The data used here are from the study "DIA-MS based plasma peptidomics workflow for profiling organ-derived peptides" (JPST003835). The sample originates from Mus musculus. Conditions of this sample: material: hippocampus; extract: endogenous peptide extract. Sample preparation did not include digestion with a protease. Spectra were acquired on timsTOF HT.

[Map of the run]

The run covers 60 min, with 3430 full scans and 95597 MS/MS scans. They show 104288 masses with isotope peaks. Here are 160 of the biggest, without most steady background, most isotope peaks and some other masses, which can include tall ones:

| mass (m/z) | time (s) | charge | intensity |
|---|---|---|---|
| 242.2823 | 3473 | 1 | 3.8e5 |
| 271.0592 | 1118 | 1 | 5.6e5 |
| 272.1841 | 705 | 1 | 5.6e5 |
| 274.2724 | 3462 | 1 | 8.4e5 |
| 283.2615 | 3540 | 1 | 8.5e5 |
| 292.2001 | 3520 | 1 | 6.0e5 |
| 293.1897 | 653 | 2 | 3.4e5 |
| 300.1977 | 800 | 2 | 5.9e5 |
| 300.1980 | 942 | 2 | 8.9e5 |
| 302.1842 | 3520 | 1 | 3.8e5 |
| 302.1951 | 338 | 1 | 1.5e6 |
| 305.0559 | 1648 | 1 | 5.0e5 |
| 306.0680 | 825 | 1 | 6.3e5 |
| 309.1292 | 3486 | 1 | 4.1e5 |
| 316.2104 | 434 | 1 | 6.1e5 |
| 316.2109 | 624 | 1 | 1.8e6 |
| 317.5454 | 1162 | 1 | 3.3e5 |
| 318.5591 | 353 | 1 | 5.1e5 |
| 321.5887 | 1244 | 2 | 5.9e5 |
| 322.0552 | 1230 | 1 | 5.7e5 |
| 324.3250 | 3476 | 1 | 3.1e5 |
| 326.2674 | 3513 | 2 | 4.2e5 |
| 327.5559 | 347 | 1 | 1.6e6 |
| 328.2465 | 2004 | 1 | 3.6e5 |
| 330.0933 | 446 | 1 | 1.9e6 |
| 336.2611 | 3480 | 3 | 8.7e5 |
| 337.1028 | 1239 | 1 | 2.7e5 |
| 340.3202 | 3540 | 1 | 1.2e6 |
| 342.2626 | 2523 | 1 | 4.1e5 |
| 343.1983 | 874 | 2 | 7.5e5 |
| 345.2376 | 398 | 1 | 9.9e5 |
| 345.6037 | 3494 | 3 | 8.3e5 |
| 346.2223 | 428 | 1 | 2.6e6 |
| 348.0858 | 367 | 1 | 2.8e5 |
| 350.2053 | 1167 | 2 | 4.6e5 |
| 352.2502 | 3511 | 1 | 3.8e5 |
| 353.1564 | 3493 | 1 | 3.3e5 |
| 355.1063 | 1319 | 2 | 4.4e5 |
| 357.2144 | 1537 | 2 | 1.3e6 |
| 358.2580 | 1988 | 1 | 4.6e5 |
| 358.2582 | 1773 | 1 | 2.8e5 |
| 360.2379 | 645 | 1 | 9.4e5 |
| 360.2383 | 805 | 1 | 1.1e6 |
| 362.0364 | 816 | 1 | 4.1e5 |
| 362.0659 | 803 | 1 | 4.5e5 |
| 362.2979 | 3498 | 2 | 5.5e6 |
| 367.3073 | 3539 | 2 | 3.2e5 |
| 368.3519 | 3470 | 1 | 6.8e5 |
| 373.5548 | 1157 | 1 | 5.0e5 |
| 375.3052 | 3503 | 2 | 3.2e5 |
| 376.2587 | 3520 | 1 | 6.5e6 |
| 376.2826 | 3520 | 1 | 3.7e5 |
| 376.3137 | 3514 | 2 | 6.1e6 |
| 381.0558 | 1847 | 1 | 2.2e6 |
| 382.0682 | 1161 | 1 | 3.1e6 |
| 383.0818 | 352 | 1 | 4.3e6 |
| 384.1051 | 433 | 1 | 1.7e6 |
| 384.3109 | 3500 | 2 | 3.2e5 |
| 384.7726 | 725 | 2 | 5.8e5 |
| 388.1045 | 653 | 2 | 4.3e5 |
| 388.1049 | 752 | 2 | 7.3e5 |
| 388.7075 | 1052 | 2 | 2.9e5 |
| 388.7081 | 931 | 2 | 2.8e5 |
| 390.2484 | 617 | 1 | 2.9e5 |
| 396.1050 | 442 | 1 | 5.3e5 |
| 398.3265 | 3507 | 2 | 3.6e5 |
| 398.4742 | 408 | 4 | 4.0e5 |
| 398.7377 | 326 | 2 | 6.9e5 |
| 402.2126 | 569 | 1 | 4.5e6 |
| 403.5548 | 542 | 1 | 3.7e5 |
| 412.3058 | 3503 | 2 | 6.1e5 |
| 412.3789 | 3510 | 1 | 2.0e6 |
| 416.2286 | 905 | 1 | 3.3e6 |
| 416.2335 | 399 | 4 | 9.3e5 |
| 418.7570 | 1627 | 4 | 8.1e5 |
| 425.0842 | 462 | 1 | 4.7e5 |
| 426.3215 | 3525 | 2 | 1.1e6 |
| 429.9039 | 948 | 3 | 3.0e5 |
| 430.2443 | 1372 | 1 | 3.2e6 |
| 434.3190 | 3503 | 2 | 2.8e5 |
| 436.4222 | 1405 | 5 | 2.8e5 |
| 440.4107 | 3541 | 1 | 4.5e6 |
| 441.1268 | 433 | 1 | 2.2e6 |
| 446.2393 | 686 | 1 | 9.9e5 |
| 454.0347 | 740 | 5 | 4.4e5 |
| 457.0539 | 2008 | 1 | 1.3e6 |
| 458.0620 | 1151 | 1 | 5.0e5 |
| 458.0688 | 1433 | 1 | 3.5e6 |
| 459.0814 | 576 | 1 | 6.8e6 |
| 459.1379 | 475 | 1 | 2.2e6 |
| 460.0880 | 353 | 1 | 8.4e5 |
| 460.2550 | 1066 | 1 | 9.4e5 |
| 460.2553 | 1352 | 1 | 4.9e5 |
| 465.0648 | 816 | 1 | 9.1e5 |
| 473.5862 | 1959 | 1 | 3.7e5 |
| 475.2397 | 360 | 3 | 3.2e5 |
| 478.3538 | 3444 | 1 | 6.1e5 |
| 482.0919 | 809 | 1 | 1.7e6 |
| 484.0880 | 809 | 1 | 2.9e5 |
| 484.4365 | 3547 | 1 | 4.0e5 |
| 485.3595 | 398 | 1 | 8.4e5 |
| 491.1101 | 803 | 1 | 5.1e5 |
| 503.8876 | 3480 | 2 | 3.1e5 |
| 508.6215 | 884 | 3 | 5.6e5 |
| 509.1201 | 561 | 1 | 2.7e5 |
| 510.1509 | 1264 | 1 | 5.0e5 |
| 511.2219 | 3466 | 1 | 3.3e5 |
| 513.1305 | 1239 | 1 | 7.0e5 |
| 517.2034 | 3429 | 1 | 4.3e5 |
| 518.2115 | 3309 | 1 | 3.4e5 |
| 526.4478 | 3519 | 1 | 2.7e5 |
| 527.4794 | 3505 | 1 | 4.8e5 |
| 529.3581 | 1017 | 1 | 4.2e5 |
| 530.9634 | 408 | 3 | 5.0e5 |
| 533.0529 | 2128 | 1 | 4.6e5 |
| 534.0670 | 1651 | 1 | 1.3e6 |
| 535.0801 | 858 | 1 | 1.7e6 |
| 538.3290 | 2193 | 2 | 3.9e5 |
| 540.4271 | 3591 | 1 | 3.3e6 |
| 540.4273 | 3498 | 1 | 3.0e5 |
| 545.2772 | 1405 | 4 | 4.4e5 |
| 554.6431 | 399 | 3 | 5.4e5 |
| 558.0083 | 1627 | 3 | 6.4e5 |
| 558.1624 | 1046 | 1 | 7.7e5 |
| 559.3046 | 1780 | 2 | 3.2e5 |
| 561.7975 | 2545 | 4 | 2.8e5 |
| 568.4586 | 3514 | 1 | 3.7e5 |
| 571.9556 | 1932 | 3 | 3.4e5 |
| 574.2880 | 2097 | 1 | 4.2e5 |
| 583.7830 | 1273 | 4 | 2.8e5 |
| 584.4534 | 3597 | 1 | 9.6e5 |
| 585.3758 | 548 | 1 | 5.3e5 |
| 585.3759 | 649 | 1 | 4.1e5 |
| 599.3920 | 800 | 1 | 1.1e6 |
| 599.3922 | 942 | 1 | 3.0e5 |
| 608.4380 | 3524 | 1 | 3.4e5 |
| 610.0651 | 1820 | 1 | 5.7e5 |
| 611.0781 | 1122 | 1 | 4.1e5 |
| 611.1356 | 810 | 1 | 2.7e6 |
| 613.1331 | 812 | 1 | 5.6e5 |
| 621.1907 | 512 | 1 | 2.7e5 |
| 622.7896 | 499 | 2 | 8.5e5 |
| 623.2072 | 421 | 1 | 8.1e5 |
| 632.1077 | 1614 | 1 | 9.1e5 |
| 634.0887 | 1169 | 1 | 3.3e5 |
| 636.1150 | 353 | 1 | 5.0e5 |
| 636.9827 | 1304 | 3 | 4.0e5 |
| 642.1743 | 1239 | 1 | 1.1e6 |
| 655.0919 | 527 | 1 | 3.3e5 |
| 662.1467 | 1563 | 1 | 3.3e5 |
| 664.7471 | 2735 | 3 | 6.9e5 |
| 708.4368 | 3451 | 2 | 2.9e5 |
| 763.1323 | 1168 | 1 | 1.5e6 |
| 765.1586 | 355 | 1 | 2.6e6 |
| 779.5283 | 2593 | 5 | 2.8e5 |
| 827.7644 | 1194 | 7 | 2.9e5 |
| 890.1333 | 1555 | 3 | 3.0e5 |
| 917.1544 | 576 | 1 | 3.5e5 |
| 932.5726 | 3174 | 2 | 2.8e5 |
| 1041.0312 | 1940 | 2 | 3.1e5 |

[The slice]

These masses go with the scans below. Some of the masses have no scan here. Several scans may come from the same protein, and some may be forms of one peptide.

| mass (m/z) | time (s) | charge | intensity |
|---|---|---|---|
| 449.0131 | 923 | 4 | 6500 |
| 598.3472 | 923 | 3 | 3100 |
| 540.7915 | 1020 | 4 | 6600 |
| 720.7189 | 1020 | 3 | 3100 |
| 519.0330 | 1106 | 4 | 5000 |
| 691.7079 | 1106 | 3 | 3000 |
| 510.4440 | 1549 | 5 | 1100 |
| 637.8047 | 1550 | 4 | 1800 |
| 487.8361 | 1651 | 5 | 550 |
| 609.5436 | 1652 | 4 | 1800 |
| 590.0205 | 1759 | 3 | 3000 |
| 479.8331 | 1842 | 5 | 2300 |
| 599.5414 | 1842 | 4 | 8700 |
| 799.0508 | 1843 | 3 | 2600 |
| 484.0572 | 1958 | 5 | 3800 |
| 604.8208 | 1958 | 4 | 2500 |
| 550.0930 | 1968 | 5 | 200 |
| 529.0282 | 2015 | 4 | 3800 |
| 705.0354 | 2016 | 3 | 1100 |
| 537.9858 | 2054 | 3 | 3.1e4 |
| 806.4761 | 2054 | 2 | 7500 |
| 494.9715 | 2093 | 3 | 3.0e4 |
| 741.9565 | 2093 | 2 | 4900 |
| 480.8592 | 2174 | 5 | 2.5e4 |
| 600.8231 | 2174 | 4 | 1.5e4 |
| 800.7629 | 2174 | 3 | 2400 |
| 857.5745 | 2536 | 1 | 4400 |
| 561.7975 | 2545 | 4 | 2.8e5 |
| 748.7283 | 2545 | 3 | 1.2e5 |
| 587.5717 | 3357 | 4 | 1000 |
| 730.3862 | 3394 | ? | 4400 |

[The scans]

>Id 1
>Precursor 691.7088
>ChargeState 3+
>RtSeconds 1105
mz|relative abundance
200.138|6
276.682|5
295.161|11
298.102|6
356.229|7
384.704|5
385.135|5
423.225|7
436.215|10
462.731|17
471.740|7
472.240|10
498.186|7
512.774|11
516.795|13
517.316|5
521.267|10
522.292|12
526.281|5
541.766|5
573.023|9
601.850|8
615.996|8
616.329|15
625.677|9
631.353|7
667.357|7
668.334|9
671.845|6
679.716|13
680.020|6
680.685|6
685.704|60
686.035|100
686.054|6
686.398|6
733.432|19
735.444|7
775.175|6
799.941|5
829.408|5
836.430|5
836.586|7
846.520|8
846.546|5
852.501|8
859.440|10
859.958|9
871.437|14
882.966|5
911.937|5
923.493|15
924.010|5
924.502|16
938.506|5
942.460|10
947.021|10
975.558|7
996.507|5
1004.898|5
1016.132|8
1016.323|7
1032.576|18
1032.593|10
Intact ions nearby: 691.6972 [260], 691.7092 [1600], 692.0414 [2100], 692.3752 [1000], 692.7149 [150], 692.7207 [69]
Rank 1: QVKGGSQGEAVGELPRGKLY [90%]
Protein: 2',3'-cyclic-nucleotide 3'-phosphodiesterase (Cnp, P16330)
Peak labels:
m/z 686.035: precursor-NH3+++
m/z 685.704: precursor-H2O+++
m/z 733.432: y6
m/z 1032.576: y9
m/z 462.731: b10-H2O++
m/z 923.493: y18++
m/z 616.329: y18+++ 13C
m/z 871.437: b9
m/z 516.795: y9++
m/z 295.161: y2
m/z 436.215: b9++
m/z 521.267: b11++
m/z 942.460: b10
m/z 859.440: y17++
m/z 668.334: b7-NH3
m/z 601.850: y11++
m/z 615.996: y18+++
m/z 846.520: y7
m/z 356.229: b3
m/z 667.357: b7-H2O
m/z 471.740: b10++
m/z 975.558: y8
m/z 200.138: a2

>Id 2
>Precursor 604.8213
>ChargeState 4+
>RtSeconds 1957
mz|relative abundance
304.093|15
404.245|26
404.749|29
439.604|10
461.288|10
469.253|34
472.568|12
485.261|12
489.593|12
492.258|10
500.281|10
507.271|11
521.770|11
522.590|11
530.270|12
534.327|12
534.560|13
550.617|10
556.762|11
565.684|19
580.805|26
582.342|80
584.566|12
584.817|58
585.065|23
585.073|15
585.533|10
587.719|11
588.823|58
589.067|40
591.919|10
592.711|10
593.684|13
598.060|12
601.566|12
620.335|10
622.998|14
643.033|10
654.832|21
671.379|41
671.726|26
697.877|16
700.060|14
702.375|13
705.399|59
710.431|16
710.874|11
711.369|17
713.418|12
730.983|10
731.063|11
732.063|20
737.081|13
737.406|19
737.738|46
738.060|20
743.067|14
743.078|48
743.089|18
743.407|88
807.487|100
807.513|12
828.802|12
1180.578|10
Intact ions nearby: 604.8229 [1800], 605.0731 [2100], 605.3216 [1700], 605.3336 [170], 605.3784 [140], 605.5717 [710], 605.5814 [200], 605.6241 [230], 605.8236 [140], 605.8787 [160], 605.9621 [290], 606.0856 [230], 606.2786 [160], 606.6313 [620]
Rank 1: [Acetyl]-M[Oxidation]NTSFTRKSHTFLPKLFFR [90%]
Protein: 2',3'-cyclic-nucleotide 3'-phosphodiesterase (Cnp, P16330)
Peak labels:
m/z 807.487: y6
m/z 743.407: y18+++ 13C
m/z 582.342: y4
m/z 588.823: precursor-CH4SO++++
m/z 743.078: y18+++
m/z 671.379: y16+++
m/z 469.253: y3
m/z 404.245: y6++
m/z 710.431: y5
m/z 304.093: b2
m/z 534.327: y8++
m/z 492.258: internal SFTR

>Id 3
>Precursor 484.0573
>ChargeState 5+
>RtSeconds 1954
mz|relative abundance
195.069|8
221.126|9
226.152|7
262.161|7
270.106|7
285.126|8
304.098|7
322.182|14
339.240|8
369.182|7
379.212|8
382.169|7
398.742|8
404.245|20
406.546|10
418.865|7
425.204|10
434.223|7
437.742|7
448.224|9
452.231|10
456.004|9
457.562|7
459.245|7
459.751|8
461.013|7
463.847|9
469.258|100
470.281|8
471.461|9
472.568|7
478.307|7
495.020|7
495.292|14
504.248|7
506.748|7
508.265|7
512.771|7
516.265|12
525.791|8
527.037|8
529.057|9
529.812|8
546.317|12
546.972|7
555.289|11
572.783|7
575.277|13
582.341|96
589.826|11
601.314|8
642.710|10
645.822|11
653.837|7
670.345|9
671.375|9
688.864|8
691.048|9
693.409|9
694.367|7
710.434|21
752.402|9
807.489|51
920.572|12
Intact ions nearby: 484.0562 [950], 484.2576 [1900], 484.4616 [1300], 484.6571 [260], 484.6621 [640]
Same neutral mass as scan 2, at another charge and at about the same time. Shared peaks include scan 2's b2, y3, y4, y5, y6, y6++ and y16+++.
Rank 1: [Acetyl]-M[Oxidation]NTSFTRKSHTFLPKLFFR [90%]
Protein: 2',3'-cyclic-nucleotide 3'-phosphodiesterase (Cnp, P16330)
Peak labels:
m/z 469.258: y3
m/z 582.341: y4
m/z 807.489: y6
m/z 710.434: y5
m/z 404.245: y6++
m/z 322.182: y2
m/z 920.572: y7
m/z 452.231: y3-NH3
m/z 693.409: y5-NH3
m/z 671.375: y16+++
m/z 339.240: internal LPK
m/z 304.098: b2

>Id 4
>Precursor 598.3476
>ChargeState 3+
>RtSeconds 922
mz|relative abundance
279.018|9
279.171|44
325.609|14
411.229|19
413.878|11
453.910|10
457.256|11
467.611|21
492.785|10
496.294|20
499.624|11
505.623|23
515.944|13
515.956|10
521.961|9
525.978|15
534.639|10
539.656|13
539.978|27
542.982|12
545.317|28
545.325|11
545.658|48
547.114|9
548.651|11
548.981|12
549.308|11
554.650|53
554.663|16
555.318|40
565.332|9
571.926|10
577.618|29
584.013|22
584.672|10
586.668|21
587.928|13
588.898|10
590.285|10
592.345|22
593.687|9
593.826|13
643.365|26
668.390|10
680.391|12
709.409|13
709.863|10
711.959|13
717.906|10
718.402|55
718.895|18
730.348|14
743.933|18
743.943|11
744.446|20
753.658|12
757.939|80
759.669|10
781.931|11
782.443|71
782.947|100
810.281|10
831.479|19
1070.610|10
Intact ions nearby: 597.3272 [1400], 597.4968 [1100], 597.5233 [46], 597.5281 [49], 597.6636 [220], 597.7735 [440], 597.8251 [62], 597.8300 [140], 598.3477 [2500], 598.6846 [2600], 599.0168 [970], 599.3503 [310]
Rank 1: TKKSSETLRKAGQVFL [90%]
Protein: 2',3'-cyclic-nucleotide 3'-phosphodiesterase (Cnp, P16330)
Peak labels:
m/z 782.947: y14++ 13C
m/z 757.939: b14++
m/z 782.443: y14++
m/z 718.402: y13++
m/z 279.171: y2
m/z 592.345: precursor-H2O+++
m/z 831.479: b15++

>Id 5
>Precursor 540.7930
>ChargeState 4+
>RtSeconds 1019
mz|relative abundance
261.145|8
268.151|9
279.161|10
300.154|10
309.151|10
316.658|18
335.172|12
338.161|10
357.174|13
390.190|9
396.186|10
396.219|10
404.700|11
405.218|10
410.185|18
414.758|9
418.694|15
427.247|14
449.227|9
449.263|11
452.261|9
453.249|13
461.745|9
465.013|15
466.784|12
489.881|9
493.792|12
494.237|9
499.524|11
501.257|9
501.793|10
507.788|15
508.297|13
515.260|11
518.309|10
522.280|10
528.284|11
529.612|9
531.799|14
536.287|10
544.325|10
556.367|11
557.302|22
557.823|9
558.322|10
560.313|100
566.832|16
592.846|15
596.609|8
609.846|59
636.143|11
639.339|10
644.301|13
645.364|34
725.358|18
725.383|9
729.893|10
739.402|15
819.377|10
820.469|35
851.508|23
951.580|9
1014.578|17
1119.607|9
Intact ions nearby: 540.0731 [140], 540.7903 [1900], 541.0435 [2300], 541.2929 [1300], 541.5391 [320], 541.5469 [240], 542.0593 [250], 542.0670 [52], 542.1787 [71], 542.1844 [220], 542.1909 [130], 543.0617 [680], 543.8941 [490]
Against scan 1, this peptide measures about 87.04 Da heavier. Moved by the same mass, divided by the ion's charge: scan 1's y6 to 820.469 (y7 here), y9 to 1119.607 (y10 here), y9++ to 560.313 (y10++ here), y11++ to 645.364 (y12++ here).
Rank 1: QVKGGSQGEAVGELPRGKLYS [90%]
Protein: 2',3'-cyclic-nucleotide 3'-phosphodiesterase (Cnp, P16330)
Peak labels:
m/z 560.313: y10++
m/z 609.846: y11++
m/z 820.469: y7
m/z 645.364: y12++
m/z 557.302: b6
m/z 725.358: b8-NH3
m/z 531.799: y9++
m/z 453.249: b5-NH3
m/z 300.154: internal EAV
m/z 536.287: precursor-H2O++++
m/z 396.219: b4-NH3
m/z 729.893: y14-NH3++
m/z 1119.607: y10
m/z 452.261: b5-H2O

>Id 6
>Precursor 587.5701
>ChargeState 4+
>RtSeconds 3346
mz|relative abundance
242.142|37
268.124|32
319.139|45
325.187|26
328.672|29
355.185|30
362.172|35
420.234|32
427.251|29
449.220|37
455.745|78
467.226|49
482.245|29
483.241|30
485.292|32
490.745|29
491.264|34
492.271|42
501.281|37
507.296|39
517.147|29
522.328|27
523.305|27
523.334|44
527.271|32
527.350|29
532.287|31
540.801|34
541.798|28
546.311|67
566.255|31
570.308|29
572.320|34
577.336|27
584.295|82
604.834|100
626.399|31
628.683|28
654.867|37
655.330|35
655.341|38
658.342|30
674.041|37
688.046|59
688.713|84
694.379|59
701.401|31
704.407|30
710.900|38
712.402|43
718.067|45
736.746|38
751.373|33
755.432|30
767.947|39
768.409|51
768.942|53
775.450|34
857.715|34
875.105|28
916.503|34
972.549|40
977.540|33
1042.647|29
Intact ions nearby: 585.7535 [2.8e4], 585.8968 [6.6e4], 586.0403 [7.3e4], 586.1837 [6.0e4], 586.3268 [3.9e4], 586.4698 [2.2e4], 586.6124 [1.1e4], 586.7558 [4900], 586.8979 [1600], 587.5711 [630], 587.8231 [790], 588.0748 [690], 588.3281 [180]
Rank 1: QRGPRRLSAEGGDKALHKMGPS-[Amidated] [60%] / another sequence or form [40%]
Protein: Zinc finger SWIM domain-containing protein 8 (Zswim8, Q3UHH1), if the peptide is right
Peak labels:
m/z 604.834: b11++
m/z 768.409: y7
m/z 655.330: y6
m/z 420.234: y8++
m/z 570.308: y11++
m/z 541.798: y10++
m/z 577.336: b5-H2O

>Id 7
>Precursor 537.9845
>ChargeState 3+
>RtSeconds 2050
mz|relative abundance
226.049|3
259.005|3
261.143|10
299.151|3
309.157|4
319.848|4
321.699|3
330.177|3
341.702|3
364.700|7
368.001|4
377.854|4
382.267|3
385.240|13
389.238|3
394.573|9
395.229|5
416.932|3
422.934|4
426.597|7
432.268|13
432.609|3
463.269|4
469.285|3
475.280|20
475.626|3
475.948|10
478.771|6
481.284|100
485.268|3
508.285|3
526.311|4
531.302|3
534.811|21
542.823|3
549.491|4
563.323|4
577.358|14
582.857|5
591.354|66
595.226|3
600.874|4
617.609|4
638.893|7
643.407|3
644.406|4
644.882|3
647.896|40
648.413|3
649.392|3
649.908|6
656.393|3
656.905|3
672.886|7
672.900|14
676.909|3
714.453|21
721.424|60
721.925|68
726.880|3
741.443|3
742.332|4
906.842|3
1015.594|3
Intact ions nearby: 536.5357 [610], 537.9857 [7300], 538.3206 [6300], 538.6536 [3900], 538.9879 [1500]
Rank 1: GLPGSGKSTLARLILE [90%]
Protein: 2',3'-cyclic-nucleotide 3'-phosphodiesterase (Cnp, P16330)
Peak labels:
m/z 481.284: y14+++
m/z 721.925: y14++ 13C
m/z 721.424: y14++
m/z 714.453: y6
m/z 672.900: y13++
m/z 261.143: y2
m/z 563.323: b12++
m/z 600.874: y11++
m/z 485.268: b11++
m/z 643.407: y5

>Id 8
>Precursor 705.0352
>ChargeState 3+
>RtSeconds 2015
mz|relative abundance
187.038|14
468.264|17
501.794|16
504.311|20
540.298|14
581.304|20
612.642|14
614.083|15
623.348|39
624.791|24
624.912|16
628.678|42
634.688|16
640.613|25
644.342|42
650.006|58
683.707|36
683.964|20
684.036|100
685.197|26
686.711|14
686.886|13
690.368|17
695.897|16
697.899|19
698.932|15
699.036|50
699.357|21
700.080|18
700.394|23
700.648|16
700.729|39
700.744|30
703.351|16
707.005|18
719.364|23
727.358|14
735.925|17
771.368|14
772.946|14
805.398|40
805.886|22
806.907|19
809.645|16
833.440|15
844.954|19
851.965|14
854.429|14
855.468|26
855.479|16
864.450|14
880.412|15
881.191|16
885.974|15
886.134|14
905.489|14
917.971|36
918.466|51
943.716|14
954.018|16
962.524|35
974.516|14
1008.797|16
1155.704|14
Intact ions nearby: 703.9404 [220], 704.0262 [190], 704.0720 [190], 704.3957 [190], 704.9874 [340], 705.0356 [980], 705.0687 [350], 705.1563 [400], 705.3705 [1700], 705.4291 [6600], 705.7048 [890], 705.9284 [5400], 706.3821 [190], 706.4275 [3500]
Rank 1: [Acetyl]-M[Oxidation]NTSFTRKSHTFLPKLF [90%]
Protein: 2',3'-cyclic-nucleotide 3'-phosphodiesterase (Cnp, P16330)
Peak labels:
m/z 918.466: b15++ 13C
m/z 699.036: precursor-H2O+++
m/z 805.398: b13++
m/z 683.707: precursor-CH4SO+++
m/z 917.971: b15++
m/z 962.524: y16++
m/z 624.791: b10++
m/z 699.357: precursor-NH3+++
m/z 504.311: y4
m/z 501.794: y8++
m/z 954.018: y16-NH3++
m/z 974.516: b16++
m/z 905.489: y15++

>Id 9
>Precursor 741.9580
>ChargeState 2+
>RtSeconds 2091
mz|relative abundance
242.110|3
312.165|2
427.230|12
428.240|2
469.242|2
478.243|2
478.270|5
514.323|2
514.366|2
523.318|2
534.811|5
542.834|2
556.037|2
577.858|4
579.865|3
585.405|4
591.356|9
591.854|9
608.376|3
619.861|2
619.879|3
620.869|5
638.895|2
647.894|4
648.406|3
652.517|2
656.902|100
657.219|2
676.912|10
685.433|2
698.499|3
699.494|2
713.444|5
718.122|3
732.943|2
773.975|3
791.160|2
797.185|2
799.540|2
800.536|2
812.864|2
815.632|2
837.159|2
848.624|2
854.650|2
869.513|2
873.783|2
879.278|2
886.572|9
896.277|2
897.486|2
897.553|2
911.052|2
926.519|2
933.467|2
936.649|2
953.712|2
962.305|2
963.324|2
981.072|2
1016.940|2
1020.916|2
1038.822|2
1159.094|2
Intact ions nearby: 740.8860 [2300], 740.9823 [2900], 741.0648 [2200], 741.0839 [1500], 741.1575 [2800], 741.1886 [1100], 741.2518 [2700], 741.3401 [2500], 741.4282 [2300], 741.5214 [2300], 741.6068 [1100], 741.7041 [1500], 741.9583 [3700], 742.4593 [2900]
Relative to scan 7, the neutral mass is about 129.03 Da lighter. Shifted by that mass, divided by the ion's charge: that scan's y5 to 514.366 (y4 here), y13++ to 608.376 (y12++ here), y14++ to 656.902 (y13++ here).
Rank 1: GLPGSGKSTLARLIL [99%]
Protein: 2',3'-cyclic-nucleotide 3'-phosphodiesterase (Cnp, P16330)
Peak labels:
m/z 656.902: y13++
m/z 427.230: internal PGSGK
m/z 886.572: y8
m/z 713.444: y14++
m/z 647.894: y13-H2O++
m/z 585.405: y5
m/z 579.865: y11++
m/z 608.376: y12++
m/z 698.499: y6
m/z 732.943: precursor-H2O++
m/z 469.242: b6
m/z 619.861: b13++
m/z 799.540: y7
m/z 514.366: y4

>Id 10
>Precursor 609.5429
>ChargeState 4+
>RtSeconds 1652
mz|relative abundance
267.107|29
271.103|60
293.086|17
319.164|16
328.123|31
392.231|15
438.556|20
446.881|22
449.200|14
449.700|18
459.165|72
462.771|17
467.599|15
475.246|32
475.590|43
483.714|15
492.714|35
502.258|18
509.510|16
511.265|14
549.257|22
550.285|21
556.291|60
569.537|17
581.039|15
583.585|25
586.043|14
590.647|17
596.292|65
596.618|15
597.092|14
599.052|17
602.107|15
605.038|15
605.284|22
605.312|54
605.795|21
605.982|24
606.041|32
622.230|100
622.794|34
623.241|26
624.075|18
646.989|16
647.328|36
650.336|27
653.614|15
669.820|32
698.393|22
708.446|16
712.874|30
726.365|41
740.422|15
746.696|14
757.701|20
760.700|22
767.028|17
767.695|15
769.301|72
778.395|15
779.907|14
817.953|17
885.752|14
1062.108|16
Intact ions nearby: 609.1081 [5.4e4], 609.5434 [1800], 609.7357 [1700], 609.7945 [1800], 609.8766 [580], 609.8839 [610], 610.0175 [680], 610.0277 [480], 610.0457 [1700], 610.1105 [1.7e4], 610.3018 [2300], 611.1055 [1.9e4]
Rank 1: HETETPRPKDFLSKFYMGHD [99%]
Protein: NADH dehydrogenase [ubiquinone] 1 alpha subcomplex subunit 6 (Ndufa6, Q9CQZ5)
Peak labels:
m/z 622.230: y5
m/z 769.301: y6
m/z 459.165: y4
m/z 596.292: b10++
m/z 271.103: y2
m/z 556.291: b14+++
m/z 605.312: b15+++
m/z 726.365: b12++
m/z 647.328: y16+++ 13C
m/z 492.714: y8++
m/z 622.794: y10++
m/z 669.820: b11++
m/z 328.123: y3
m/z 267.107: b2
m/z 549.257: y9++
m/z 605.284: precursor-NH3++++
m/z 446.881: b11+++
m/z 646.989: y16+++
m/z 605.038: precursor-H2O++++
m/z 483.714: y8-H2O++
m/z 449.200: y7++

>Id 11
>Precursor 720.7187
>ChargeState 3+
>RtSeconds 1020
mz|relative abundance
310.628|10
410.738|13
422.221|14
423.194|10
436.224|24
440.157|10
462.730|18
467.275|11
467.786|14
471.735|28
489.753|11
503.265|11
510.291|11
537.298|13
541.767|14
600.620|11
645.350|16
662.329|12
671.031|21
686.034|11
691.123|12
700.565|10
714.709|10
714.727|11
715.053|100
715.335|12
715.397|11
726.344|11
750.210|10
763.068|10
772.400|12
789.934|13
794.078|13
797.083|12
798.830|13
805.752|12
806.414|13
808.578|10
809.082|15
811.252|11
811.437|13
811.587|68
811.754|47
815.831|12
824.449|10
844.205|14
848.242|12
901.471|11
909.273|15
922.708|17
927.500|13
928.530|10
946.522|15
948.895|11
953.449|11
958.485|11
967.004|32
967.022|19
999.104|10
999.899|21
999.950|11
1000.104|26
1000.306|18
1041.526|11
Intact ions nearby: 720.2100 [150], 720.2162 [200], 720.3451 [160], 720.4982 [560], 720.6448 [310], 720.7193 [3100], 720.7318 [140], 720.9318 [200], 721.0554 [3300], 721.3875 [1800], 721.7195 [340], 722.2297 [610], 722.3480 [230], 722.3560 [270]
Relative to scan 1, this peptide measures about 87.03 Da heavier. The peaks in common include scan 1's b9++ and b10++. Moved by the same mass, divided by the ion's charge: that scan's y18++ to 967.004 (y19++ here).
Rank 1: QVKGGSQGEAVGELPRGKLYS [90%]
Protein: 2',3'-cyclic-nucleotide 3'-phosphodiesterase (Cnp, P16330)
Peak labels:
m/z 715.053: precursor-NH3+++
m/z 967.004: y19++
m/z 471.735: b10++
m/z 436.224: b9++
m/z 462.730: b10-H2O++
m/z 946.522: b19++
m/z 410.738: y7++
m/z 662.329: b14-NH3++
m/z 510.291: y4
m/z 1041.526: b11
m/z 958.485: y19-NH3++
m/z 467.275: y8++
m/z 714.709: precursor-H2O+++

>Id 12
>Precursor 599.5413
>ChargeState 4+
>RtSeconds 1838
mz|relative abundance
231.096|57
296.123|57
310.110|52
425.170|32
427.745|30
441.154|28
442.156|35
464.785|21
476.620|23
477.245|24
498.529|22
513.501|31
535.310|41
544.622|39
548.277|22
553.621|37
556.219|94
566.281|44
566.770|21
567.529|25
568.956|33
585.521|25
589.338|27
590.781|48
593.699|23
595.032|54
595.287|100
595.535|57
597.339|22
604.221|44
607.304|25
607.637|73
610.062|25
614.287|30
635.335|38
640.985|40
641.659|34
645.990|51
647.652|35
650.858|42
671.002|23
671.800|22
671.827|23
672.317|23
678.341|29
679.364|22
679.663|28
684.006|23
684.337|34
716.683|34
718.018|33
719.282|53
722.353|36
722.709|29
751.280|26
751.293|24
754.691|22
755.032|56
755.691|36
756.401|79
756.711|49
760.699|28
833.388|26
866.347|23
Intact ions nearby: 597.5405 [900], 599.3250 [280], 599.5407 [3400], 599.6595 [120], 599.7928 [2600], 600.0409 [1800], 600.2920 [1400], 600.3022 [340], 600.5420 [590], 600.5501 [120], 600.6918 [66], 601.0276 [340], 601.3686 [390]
Rank 1: ETETPRPKDFLSKFYMGHDP [90%]
Protein: NADH dehydrogenase [ubiquinone] 1 alpha subcomplex subunit 6 (Ndufa6, Q9CQZ5)
Peak labels:
m/z 595.287: precursor-NH3++++
m/z 556.219: y5
m/z 756.401: b13-H2O++
m/z 595.535: precursor-NH3++++ 13C
m/z 231.096: b2
m/z 595.032: precursor-H2O++++
m/z 719.282: y6
m/z 722.353: b18+++
m/z 425.170: y4
m/z 441.154: internal MGHD
m/z 760.699: b19+++
m/z 866.347: y7

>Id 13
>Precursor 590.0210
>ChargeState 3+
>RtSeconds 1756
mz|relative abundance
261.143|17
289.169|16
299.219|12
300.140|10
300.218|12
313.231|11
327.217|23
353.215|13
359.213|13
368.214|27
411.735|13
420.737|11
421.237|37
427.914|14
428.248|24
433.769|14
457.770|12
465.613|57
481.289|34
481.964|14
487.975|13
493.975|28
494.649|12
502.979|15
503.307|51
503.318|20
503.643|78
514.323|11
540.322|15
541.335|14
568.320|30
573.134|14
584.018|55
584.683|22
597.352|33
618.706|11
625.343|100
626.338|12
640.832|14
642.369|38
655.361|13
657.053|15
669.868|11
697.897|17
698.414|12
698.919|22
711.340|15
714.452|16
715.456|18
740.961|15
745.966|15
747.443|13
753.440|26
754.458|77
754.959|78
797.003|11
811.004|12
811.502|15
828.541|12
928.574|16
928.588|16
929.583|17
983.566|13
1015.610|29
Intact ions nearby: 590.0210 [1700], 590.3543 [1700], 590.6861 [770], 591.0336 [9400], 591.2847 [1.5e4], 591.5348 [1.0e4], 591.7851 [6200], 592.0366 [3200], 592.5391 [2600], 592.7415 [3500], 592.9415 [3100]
Rank 1: RGLPGSGKSTLARLILE [99%]
Protein: 2',3'-cyclic-nucleotide 3'-phosphodiesterase (Cnp, P16330)
Peak labels:
m/z 625.343: b7
m/z 754.959: b15++ 13C
m/z 754.458: b15++
m/z 584.018: precursor-H2O+++
m/z 481.289: b5
m/z 597.352: a7
m/z 568.320: b6
m/z 1015.610: y9
m/z 368.214: b8-H2O++
m/z 753.440: b8
m/z 327.217: b3
m/z 261.143: y2
m/z 928.588: y8
m/z 714.452: y6
m/z 540.322: a6
m/z 811.502: b16++ 13C
m/z 411.735: b9-H2O++
m/z 299.219: a3
m/z 811.004: b16++
m/z 420.737: b9++

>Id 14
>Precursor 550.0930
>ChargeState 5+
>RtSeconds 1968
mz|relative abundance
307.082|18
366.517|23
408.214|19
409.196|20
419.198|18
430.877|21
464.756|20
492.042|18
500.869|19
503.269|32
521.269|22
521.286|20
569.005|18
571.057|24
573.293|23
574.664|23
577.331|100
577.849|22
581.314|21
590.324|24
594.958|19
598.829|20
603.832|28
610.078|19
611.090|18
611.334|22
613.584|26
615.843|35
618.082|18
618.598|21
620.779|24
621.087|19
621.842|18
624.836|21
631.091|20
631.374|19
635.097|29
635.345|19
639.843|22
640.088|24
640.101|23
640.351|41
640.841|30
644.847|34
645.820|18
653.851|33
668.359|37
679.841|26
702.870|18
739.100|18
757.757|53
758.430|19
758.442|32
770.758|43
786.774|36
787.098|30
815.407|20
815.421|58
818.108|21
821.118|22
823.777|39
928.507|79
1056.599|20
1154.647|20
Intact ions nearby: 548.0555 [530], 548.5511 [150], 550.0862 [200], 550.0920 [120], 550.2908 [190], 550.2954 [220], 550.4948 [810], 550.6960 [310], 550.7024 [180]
Rank 1: [Acetyl]-MNTSFTRKSHTFLPKLFFRKMS [90%]
Protein: 2',3'-cyclic-nucleotide 3'-phosphodiesterase (Cnp, P16330)
Peak labels:
m/z 577.331: y9++
m/z 928.507: y7
m/z 815.421: y6
m/z 757.757: y18+++
m/z 668.359: y5
m/z 786.774: y19+++
m/z 503.269: y4-H2O
m/z 521.286: y4
m/z 1056.599: y8
m/z 464.756: y7++
m/z 408.214: y6++

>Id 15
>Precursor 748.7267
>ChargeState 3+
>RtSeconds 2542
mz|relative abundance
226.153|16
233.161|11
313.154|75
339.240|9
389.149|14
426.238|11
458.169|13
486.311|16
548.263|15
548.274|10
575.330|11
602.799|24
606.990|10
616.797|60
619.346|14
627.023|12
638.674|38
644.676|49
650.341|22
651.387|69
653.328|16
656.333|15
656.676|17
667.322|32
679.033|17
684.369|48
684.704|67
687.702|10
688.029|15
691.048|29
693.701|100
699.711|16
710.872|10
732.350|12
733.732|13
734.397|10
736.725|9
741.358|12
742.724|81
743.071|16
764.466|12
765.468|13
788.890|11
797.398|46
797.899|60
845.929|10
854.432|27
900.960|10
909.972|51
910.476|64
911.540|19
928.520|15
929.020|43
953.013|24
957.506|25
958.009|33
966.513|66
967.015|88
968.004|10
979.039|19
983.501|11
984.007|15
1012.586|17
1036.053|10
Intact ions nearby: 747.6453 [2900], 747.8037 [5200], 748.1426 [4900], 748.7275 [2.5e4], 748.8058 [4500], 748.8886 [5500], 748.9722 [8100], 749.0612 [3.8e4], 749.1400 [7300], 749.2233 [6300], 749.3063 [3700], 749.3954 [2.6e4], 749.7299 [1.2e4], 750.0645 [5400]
Compared with scan 14, the neutral mass is about 502.27 Da lighter. Shifted by that mass, divided by the ion's charge: that scan's y6 to 313.154 (y2 here), y7 to 426.238 (y3 here), y19+++ to 619.346 (y15+++ here).
Rank 1: [Acetyl]-MNTSFTRKSHTFLPKLFF [99%]
Protein: 2',3'-cyclic-nucleotide 3'-phosphodiesterase (Cnp, P16330)
Peak labels:
m/z 967.015: b16++ 13C
m/z 742.724: precursor-H2O+++
m/z 313.154: y2
m/z 651.387: y5
m/z 966.513: b16++
m/z 910.476: b15++ 13C
m/z 797.899: b13++ 13C
m/z 616.797: b10++
m/z 909.972: b15++
m/z 797.398: b13++
m/z 958.009: b16-NH3++
m/z 667.322: b11++
m/z 691.048: y17+++
m/z 957.506: b16-H2O++
m/z 911.540: y7
m/z 979.039: y16++
m/z 1012.586: y8
m/z 226.153: internal PK
m/z 486.311: internal FLPK
m/z 548.263: b9++
m/z 928.520: y15++
m/z 389.149: b3
m/z 619.346: y15+++
m/z 458.169: b4-H2O
m/z 732.350: b12-NH3++
m/z 764.466: y6
m/z 426.238: y3
m/z 788.890: b13-NH3++
m/z 575.330: y9++
m/z 1036.053: y17++
m/z 845.929: b14++
m/z 900.960: b15-H2O++
m/z 339.240: internal LPK

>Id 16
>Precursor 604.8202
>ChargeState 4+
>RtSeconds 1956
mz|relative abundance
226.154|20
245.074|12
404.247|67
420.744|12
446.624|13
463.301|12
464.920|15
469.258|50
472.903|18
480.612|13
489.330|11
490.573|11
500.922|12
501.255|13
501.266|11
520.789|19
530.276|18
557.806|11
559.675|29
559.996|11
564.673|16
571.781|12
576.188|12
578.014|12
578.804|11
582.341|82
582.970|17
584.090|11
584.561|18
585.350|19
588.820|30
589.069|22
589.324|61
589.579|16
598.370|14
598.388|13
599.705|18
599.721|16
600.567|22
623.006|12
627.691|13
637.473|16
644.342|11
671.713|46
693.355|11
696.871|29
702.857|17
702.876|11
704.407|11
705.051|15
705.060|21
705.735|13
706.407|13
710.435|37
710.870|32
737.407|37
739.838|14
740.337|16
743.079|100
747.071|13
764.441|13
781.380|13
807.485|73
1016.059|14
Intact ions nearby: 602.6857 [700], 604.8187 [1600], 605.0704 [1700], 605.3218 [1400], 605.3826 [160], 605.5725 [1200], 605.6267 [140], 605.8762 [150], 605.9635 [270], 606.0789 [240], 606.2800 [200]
Same neutral mass as scan 3, at another charge and at about the same time. Shared peaks include that scan's y3, y4, y5, y6 and y6++.
Rank 1: [Acetyl]-M[Oxidation]NTSFTRKSHTFLPKLFFR [90%]
Protein: 2',3'-cyclic-nucleotide 3'-phosphodiesterase (Cnp, P16330)
Peak labels:
m/z 743.079: y18+++
m/z 582.341: y4
m/z 807.485: y6
m/z 404.247: y6++
m/z 469.258: y3
m/z 710.435: y5
m/z 588.820: precursor-CH4SO++++
m/z 589.069: precursor-CH4SO++++ 13C
m/z 600.567: precursor-NH3++++
m/z 705.060: y17+++
m/z 740.337: b12-NH3++
m/z 739.838: b12-H2O++

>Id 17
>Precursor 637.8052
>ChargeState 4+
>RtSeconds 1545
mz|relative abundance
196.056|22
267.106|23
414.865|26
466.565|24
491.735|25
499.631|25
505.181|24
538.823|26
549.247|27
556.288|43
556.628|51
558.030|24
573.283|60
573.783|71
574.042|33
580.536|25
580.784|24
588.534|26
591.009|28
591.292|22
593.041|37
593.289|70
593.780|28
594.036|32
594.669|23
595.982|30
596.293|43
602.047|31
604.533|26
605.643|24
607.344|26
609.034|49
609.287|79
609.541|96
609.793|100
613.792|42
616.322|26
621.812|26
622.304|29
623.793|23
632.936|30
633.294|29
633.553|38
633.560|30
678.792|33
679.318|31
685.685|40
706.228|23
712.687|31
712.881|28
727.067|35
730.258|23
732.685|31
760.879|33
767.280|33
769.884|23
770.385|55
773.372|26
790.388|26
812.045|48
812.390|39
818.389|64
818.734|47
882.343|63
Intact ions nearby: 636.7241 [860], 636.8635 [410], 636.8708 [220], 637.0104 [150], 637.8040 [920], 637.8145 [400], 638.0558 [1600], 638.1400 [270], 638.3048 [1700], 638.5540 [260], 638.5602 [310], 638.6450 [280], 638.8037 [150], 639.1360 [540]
Against scan 10, this peptide measures about 113.05 Da heavier. Recurring here: that scan's b2, b10++ and b14+++. Moved by the same mass, divided by the ion's charge: that scan's y6 to 882.343 (y7 here), y8++ to 549.247 (y9++ here), y10++ to 679.318 (y11++ here).
Rank 1: HETETPRPKDFLSKFYM[Oxidation]GHDP [90%]
Protein: NADH dehydrogenase [ubiquinone] 1 alpha subcomplex subunit 6 (Ndufa6, Q9CQZ5)
Peak labels:
m/z 882.343: y7
m/z 556.628: b14+++ 13C
m/z 596.293: b10++
m/z 556.288: b14+++
m/z 633.553: precursor-NH3++++
m/z 760.879: b13-H2O++
m/z 679.318: y11++
m/z 633.294: precursor-H2O++++
m/z 549.247: y9++
m/z 773.372: b19+++
m/z 267.106: b2
m/z 769.884: b13++

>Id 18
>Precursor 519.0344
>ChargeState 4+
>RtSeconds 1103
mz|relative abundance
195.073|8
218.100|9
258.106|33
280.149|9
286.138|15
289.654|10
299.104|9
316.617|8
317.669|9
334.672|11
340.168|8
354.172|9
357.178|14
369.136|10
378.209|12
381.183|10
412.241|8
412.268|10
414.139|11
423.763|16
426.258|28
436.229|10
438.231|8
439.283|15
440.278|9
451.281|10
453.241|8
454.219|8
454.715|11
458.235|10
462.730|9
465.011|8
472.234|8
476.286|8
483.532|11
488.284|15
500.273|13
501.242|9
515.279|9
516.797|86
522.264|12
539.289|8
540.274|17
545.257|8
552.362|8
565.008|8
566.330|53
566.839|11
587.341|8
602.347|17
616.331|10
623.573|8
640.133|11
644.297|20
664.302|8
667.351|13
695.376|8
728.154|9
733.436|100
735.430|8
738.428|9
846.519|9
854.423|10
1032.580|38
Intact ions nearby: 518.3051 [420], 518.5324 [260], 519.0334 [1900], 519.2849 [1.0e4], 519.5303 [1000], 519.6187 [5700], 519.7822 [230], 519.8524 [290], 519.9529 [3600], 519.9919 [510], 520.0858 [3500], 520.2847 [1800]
Same neutral mass as scan 1, in a different charge state and at about the same time. Recurring here: scan 1's y6, y7, y9 and y9++.
Rank 1: QVKGGSQGEAVGELPRGKLY [90%]
Protein: 2',3'-cyclic-nucleotide 3'-phosphodiesterase (Cnp, P16330)
Peak labels:
m/z 733.436: y6
m/z 516.797: y9++
m/z 566.330: y10++
m/z 1032.580: y9
m/z 258.106: internal GEA
m/z 540.274: b6-NH3
m/z 423.763: y7++
m/z 286.138: internal VGE
m/z 488.284: y8++
m/z 357.178: internal GEAV
m/z 667.351: b7-H2O
m/z 334.672: b7-NH3++
m/z 462.730: b10-H2O++
m/z 846.519: y7
m/z 453.241: b5-NH3
m/z 539.289: b6-H2O
m/z 552.362: internal PRGKL

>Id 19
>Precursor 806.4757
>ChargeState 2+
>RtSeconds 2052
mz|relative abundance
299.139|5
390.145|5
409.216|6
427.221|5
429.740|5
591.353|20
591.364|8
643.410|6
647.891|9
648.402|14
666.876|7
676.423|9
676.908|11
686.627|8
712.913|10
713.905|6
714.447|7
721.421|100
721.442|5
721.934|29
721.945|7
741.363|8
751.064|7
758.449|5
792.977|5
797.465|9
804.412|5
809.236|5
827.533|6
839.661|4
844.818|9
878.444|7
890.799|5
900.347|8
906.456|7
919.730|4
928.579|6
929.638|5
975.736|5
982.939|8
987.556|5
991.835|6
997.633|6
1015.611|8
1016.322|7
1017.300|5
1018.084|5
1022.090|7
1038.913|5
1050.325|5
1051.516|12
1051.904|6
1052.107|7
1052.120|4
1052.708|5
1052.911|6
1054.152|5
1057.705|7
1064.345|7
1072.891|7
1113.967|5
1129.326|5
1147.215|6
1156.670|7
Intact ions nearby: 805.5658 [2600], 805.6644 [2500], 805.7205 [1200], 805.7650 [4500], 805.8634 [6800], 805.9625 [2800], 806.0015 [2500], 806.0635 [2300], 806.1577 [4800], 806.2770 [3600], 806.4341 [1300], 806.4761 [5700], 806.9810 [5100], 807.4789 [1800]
Same neutral mass as scan 7, in a different charge state and at about the same time. Recurring here: that scan's y5, y6 and y14++.
Rank 1: GLPGSGKSTLARLILE [90%]
Protein: 2',3'-cyclic-nucleotide 3'-phosphodiesterase (Cnp, P16330)
Peak labels:
m/z 721.421: y14++
m/z 712.913: y14-NH3++
m/z 797.465: precursor-H2O++
m/z 1015.611: y9
m/z 714.447: y6
m/z 643.410: y5
m/z 928.579: y8
m/z 827.533: y7

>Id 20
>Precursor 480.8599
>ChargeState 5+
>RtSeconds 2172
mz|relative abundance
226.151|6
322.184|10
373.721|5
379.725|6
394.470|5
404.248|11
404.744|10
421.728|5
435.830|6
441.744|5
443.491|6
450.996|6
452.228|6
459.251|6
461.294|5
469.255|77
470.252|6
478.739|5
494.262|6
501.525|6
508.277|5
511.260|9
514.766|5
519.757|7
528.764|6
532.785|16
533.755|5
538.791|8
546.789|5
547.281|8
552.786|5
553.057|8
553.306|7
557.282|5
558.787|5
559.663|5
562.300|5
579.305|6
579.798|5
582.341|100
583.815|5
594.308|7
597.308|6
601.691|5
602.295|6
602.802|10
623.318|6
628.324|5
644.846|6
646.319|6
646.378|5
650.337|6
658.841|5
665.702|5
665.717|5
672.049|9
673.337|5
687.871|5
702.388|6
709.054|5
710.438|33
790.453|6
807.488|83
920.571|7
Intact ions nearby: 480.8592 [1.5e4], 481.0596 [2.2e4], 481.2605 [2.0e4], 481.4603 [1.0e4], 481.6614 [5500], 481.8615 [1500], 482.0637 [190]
Compared with scan 3, the neutral mass is about 15.99 Da lighter. Shared peaks include scan 3's y2, y3, y4, y5, y6, y6++ and y7.
Rank 1: [Acetyl]-MNTSFTRKSHTFLPKLFFR [90%]
Protein: 2',3'-cyclic-nucleotide 3'-phosphodiesterase (Cnp, P16330)
Peak labels:
m/z 582.341: y4
m/z 807.488: y6
m/z 469.255: y3
m/z 710.438: y5
m/z 404.248: y6++
m/z 322.184: y2
m/z 920.571: y7
m/z 452.228: y3-NH3
m/z 559.663: y13+++

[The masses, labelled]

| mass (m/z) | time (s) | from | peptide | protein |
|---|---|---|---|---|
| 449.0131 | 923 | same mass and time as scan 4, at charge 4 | TKKSSETLRKAGQVFL | Cnp |
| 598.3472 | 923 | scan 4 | TKKSSETLRKAGQVFL | Cnp |
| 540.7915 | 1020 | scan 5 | QVKGGSQGEAVGELPRGKLYS | Cnp |
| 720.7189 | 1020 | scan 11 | QVKGGSQGEAVGELPRGKLYS | Cnp |
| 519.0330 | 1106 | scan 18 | QVKGGSQGEAVGELPRGKLY | Cnp |
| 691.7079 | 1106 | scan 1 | QVKGGSQGEAVGELPRGKLY | Cnp |
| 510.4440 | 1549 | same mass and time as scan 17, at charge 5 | HETETPRPKDFLSKFYM[Oxidation]GHDP | Ndufa6 |
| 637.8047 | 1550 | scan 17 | HETETPRPKDFLSKFYM[Oxidation]GHDP | Ndufa6 |
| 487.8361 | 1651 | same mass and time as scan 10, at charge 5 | HETETPRPKDFLSKFYMGHD | Ndufa6 |
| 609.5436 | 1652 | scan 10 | HETETPRPKDFLSKFYMGHD | Ndufa6 |
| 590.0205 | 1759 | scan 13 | RGLPGSGKSTLARLILE | Cnp |
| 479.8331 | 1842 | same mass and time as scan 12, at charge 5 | ETETPRPKDFLSKFYMGHDP | Ndufa6 |
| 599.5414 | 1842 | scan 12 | ETETPRPKDFLSKFYMGHDP | Ndufa6 |
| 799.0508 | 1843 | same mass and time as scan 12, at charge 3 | ETETPRPKDFLSKFYMGHDP | Ndufa6 |
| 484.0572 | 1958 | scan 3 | [Acetyl]-M[Oxidation]NTSFTRKSHTFLPKLFFR | Cnp |
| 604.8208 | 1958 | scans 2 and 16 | [Acetyl]-M[Oxidation]NTSFTRKSHTFLPKLFFR | Cnp |
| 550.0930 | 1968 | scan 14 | [Acetyl]-MNTSFTRKSHTFLPKLFFRKMS | Cnp |
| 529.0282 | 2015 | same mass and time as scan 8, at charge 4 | [Acetyl]-M[Oxidation]NTSFTRKSHTFLPKLF | Cnp |
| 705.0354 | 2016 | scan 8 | [Acetyl]-M[Oxidation]NTSFTRKSHTFLPKLF | Cnp |
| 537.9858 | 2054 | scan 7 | GLPGSGKSTLARLILE | Cnp |
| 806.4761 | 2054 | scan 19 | GLPGSGKSTLARLILE | Cnp |
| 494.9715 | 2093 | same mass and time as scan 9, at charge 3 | GLPGSGKSTLARLIL | Cnp |
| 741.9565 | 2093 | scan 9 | GLPGSGKSTLARLIL | Cnp |
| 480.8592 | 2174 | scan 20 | [Acetyl]-MNTSFTRKSHTFLPKLFFR | Cnp |
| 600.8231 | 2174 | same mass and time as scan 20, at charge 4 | [Acetyl]-MNTSFTRKSHTFLPKLFFR | Cnp |
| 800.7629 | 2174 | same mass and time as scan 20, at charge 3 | [Acetyl]-MNTSFTRKSHTFLPKLFFR | Cnp |
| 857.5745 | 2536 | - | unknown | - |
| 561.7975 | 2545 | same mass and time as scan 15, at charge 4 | [Acetyl]-MNTSFTRKSHTFLPKLFF | Cnp |
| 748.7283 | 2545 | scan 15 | [Acetyl]-MNTSFTRKSHTFLPKLFF | Cnp |
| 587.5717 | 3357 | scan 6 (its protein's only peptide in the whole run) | QRGPRRLSAEGGDKALHKMGPS-[Amidated] (uncertain) | Zswim8, if the peptide is right (rests on one peptide) |
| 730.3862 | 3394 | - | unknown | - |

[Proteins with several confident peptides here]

- Scans 1, 2, 3, 4, 5, 7, 8, 9, 11, 13, 14, 15, 16, 18, 19 and 20: 10 peptides of 2',3'-cyclic-nucleotide 3'-phosphodiesterase (Cnp, P16330). These scans cover residues 1-22, 56-72, 194-209 and 353-373 of its 420 residues.
- Scans 10, 12 and 17: 3 peptides of NADH dehydrogenase [ubiquinone] 1 alpha subcomplex subunit 6 (Ndufa6, Q9CQZ5). These scans cover residues 111-131 of its 131 residues.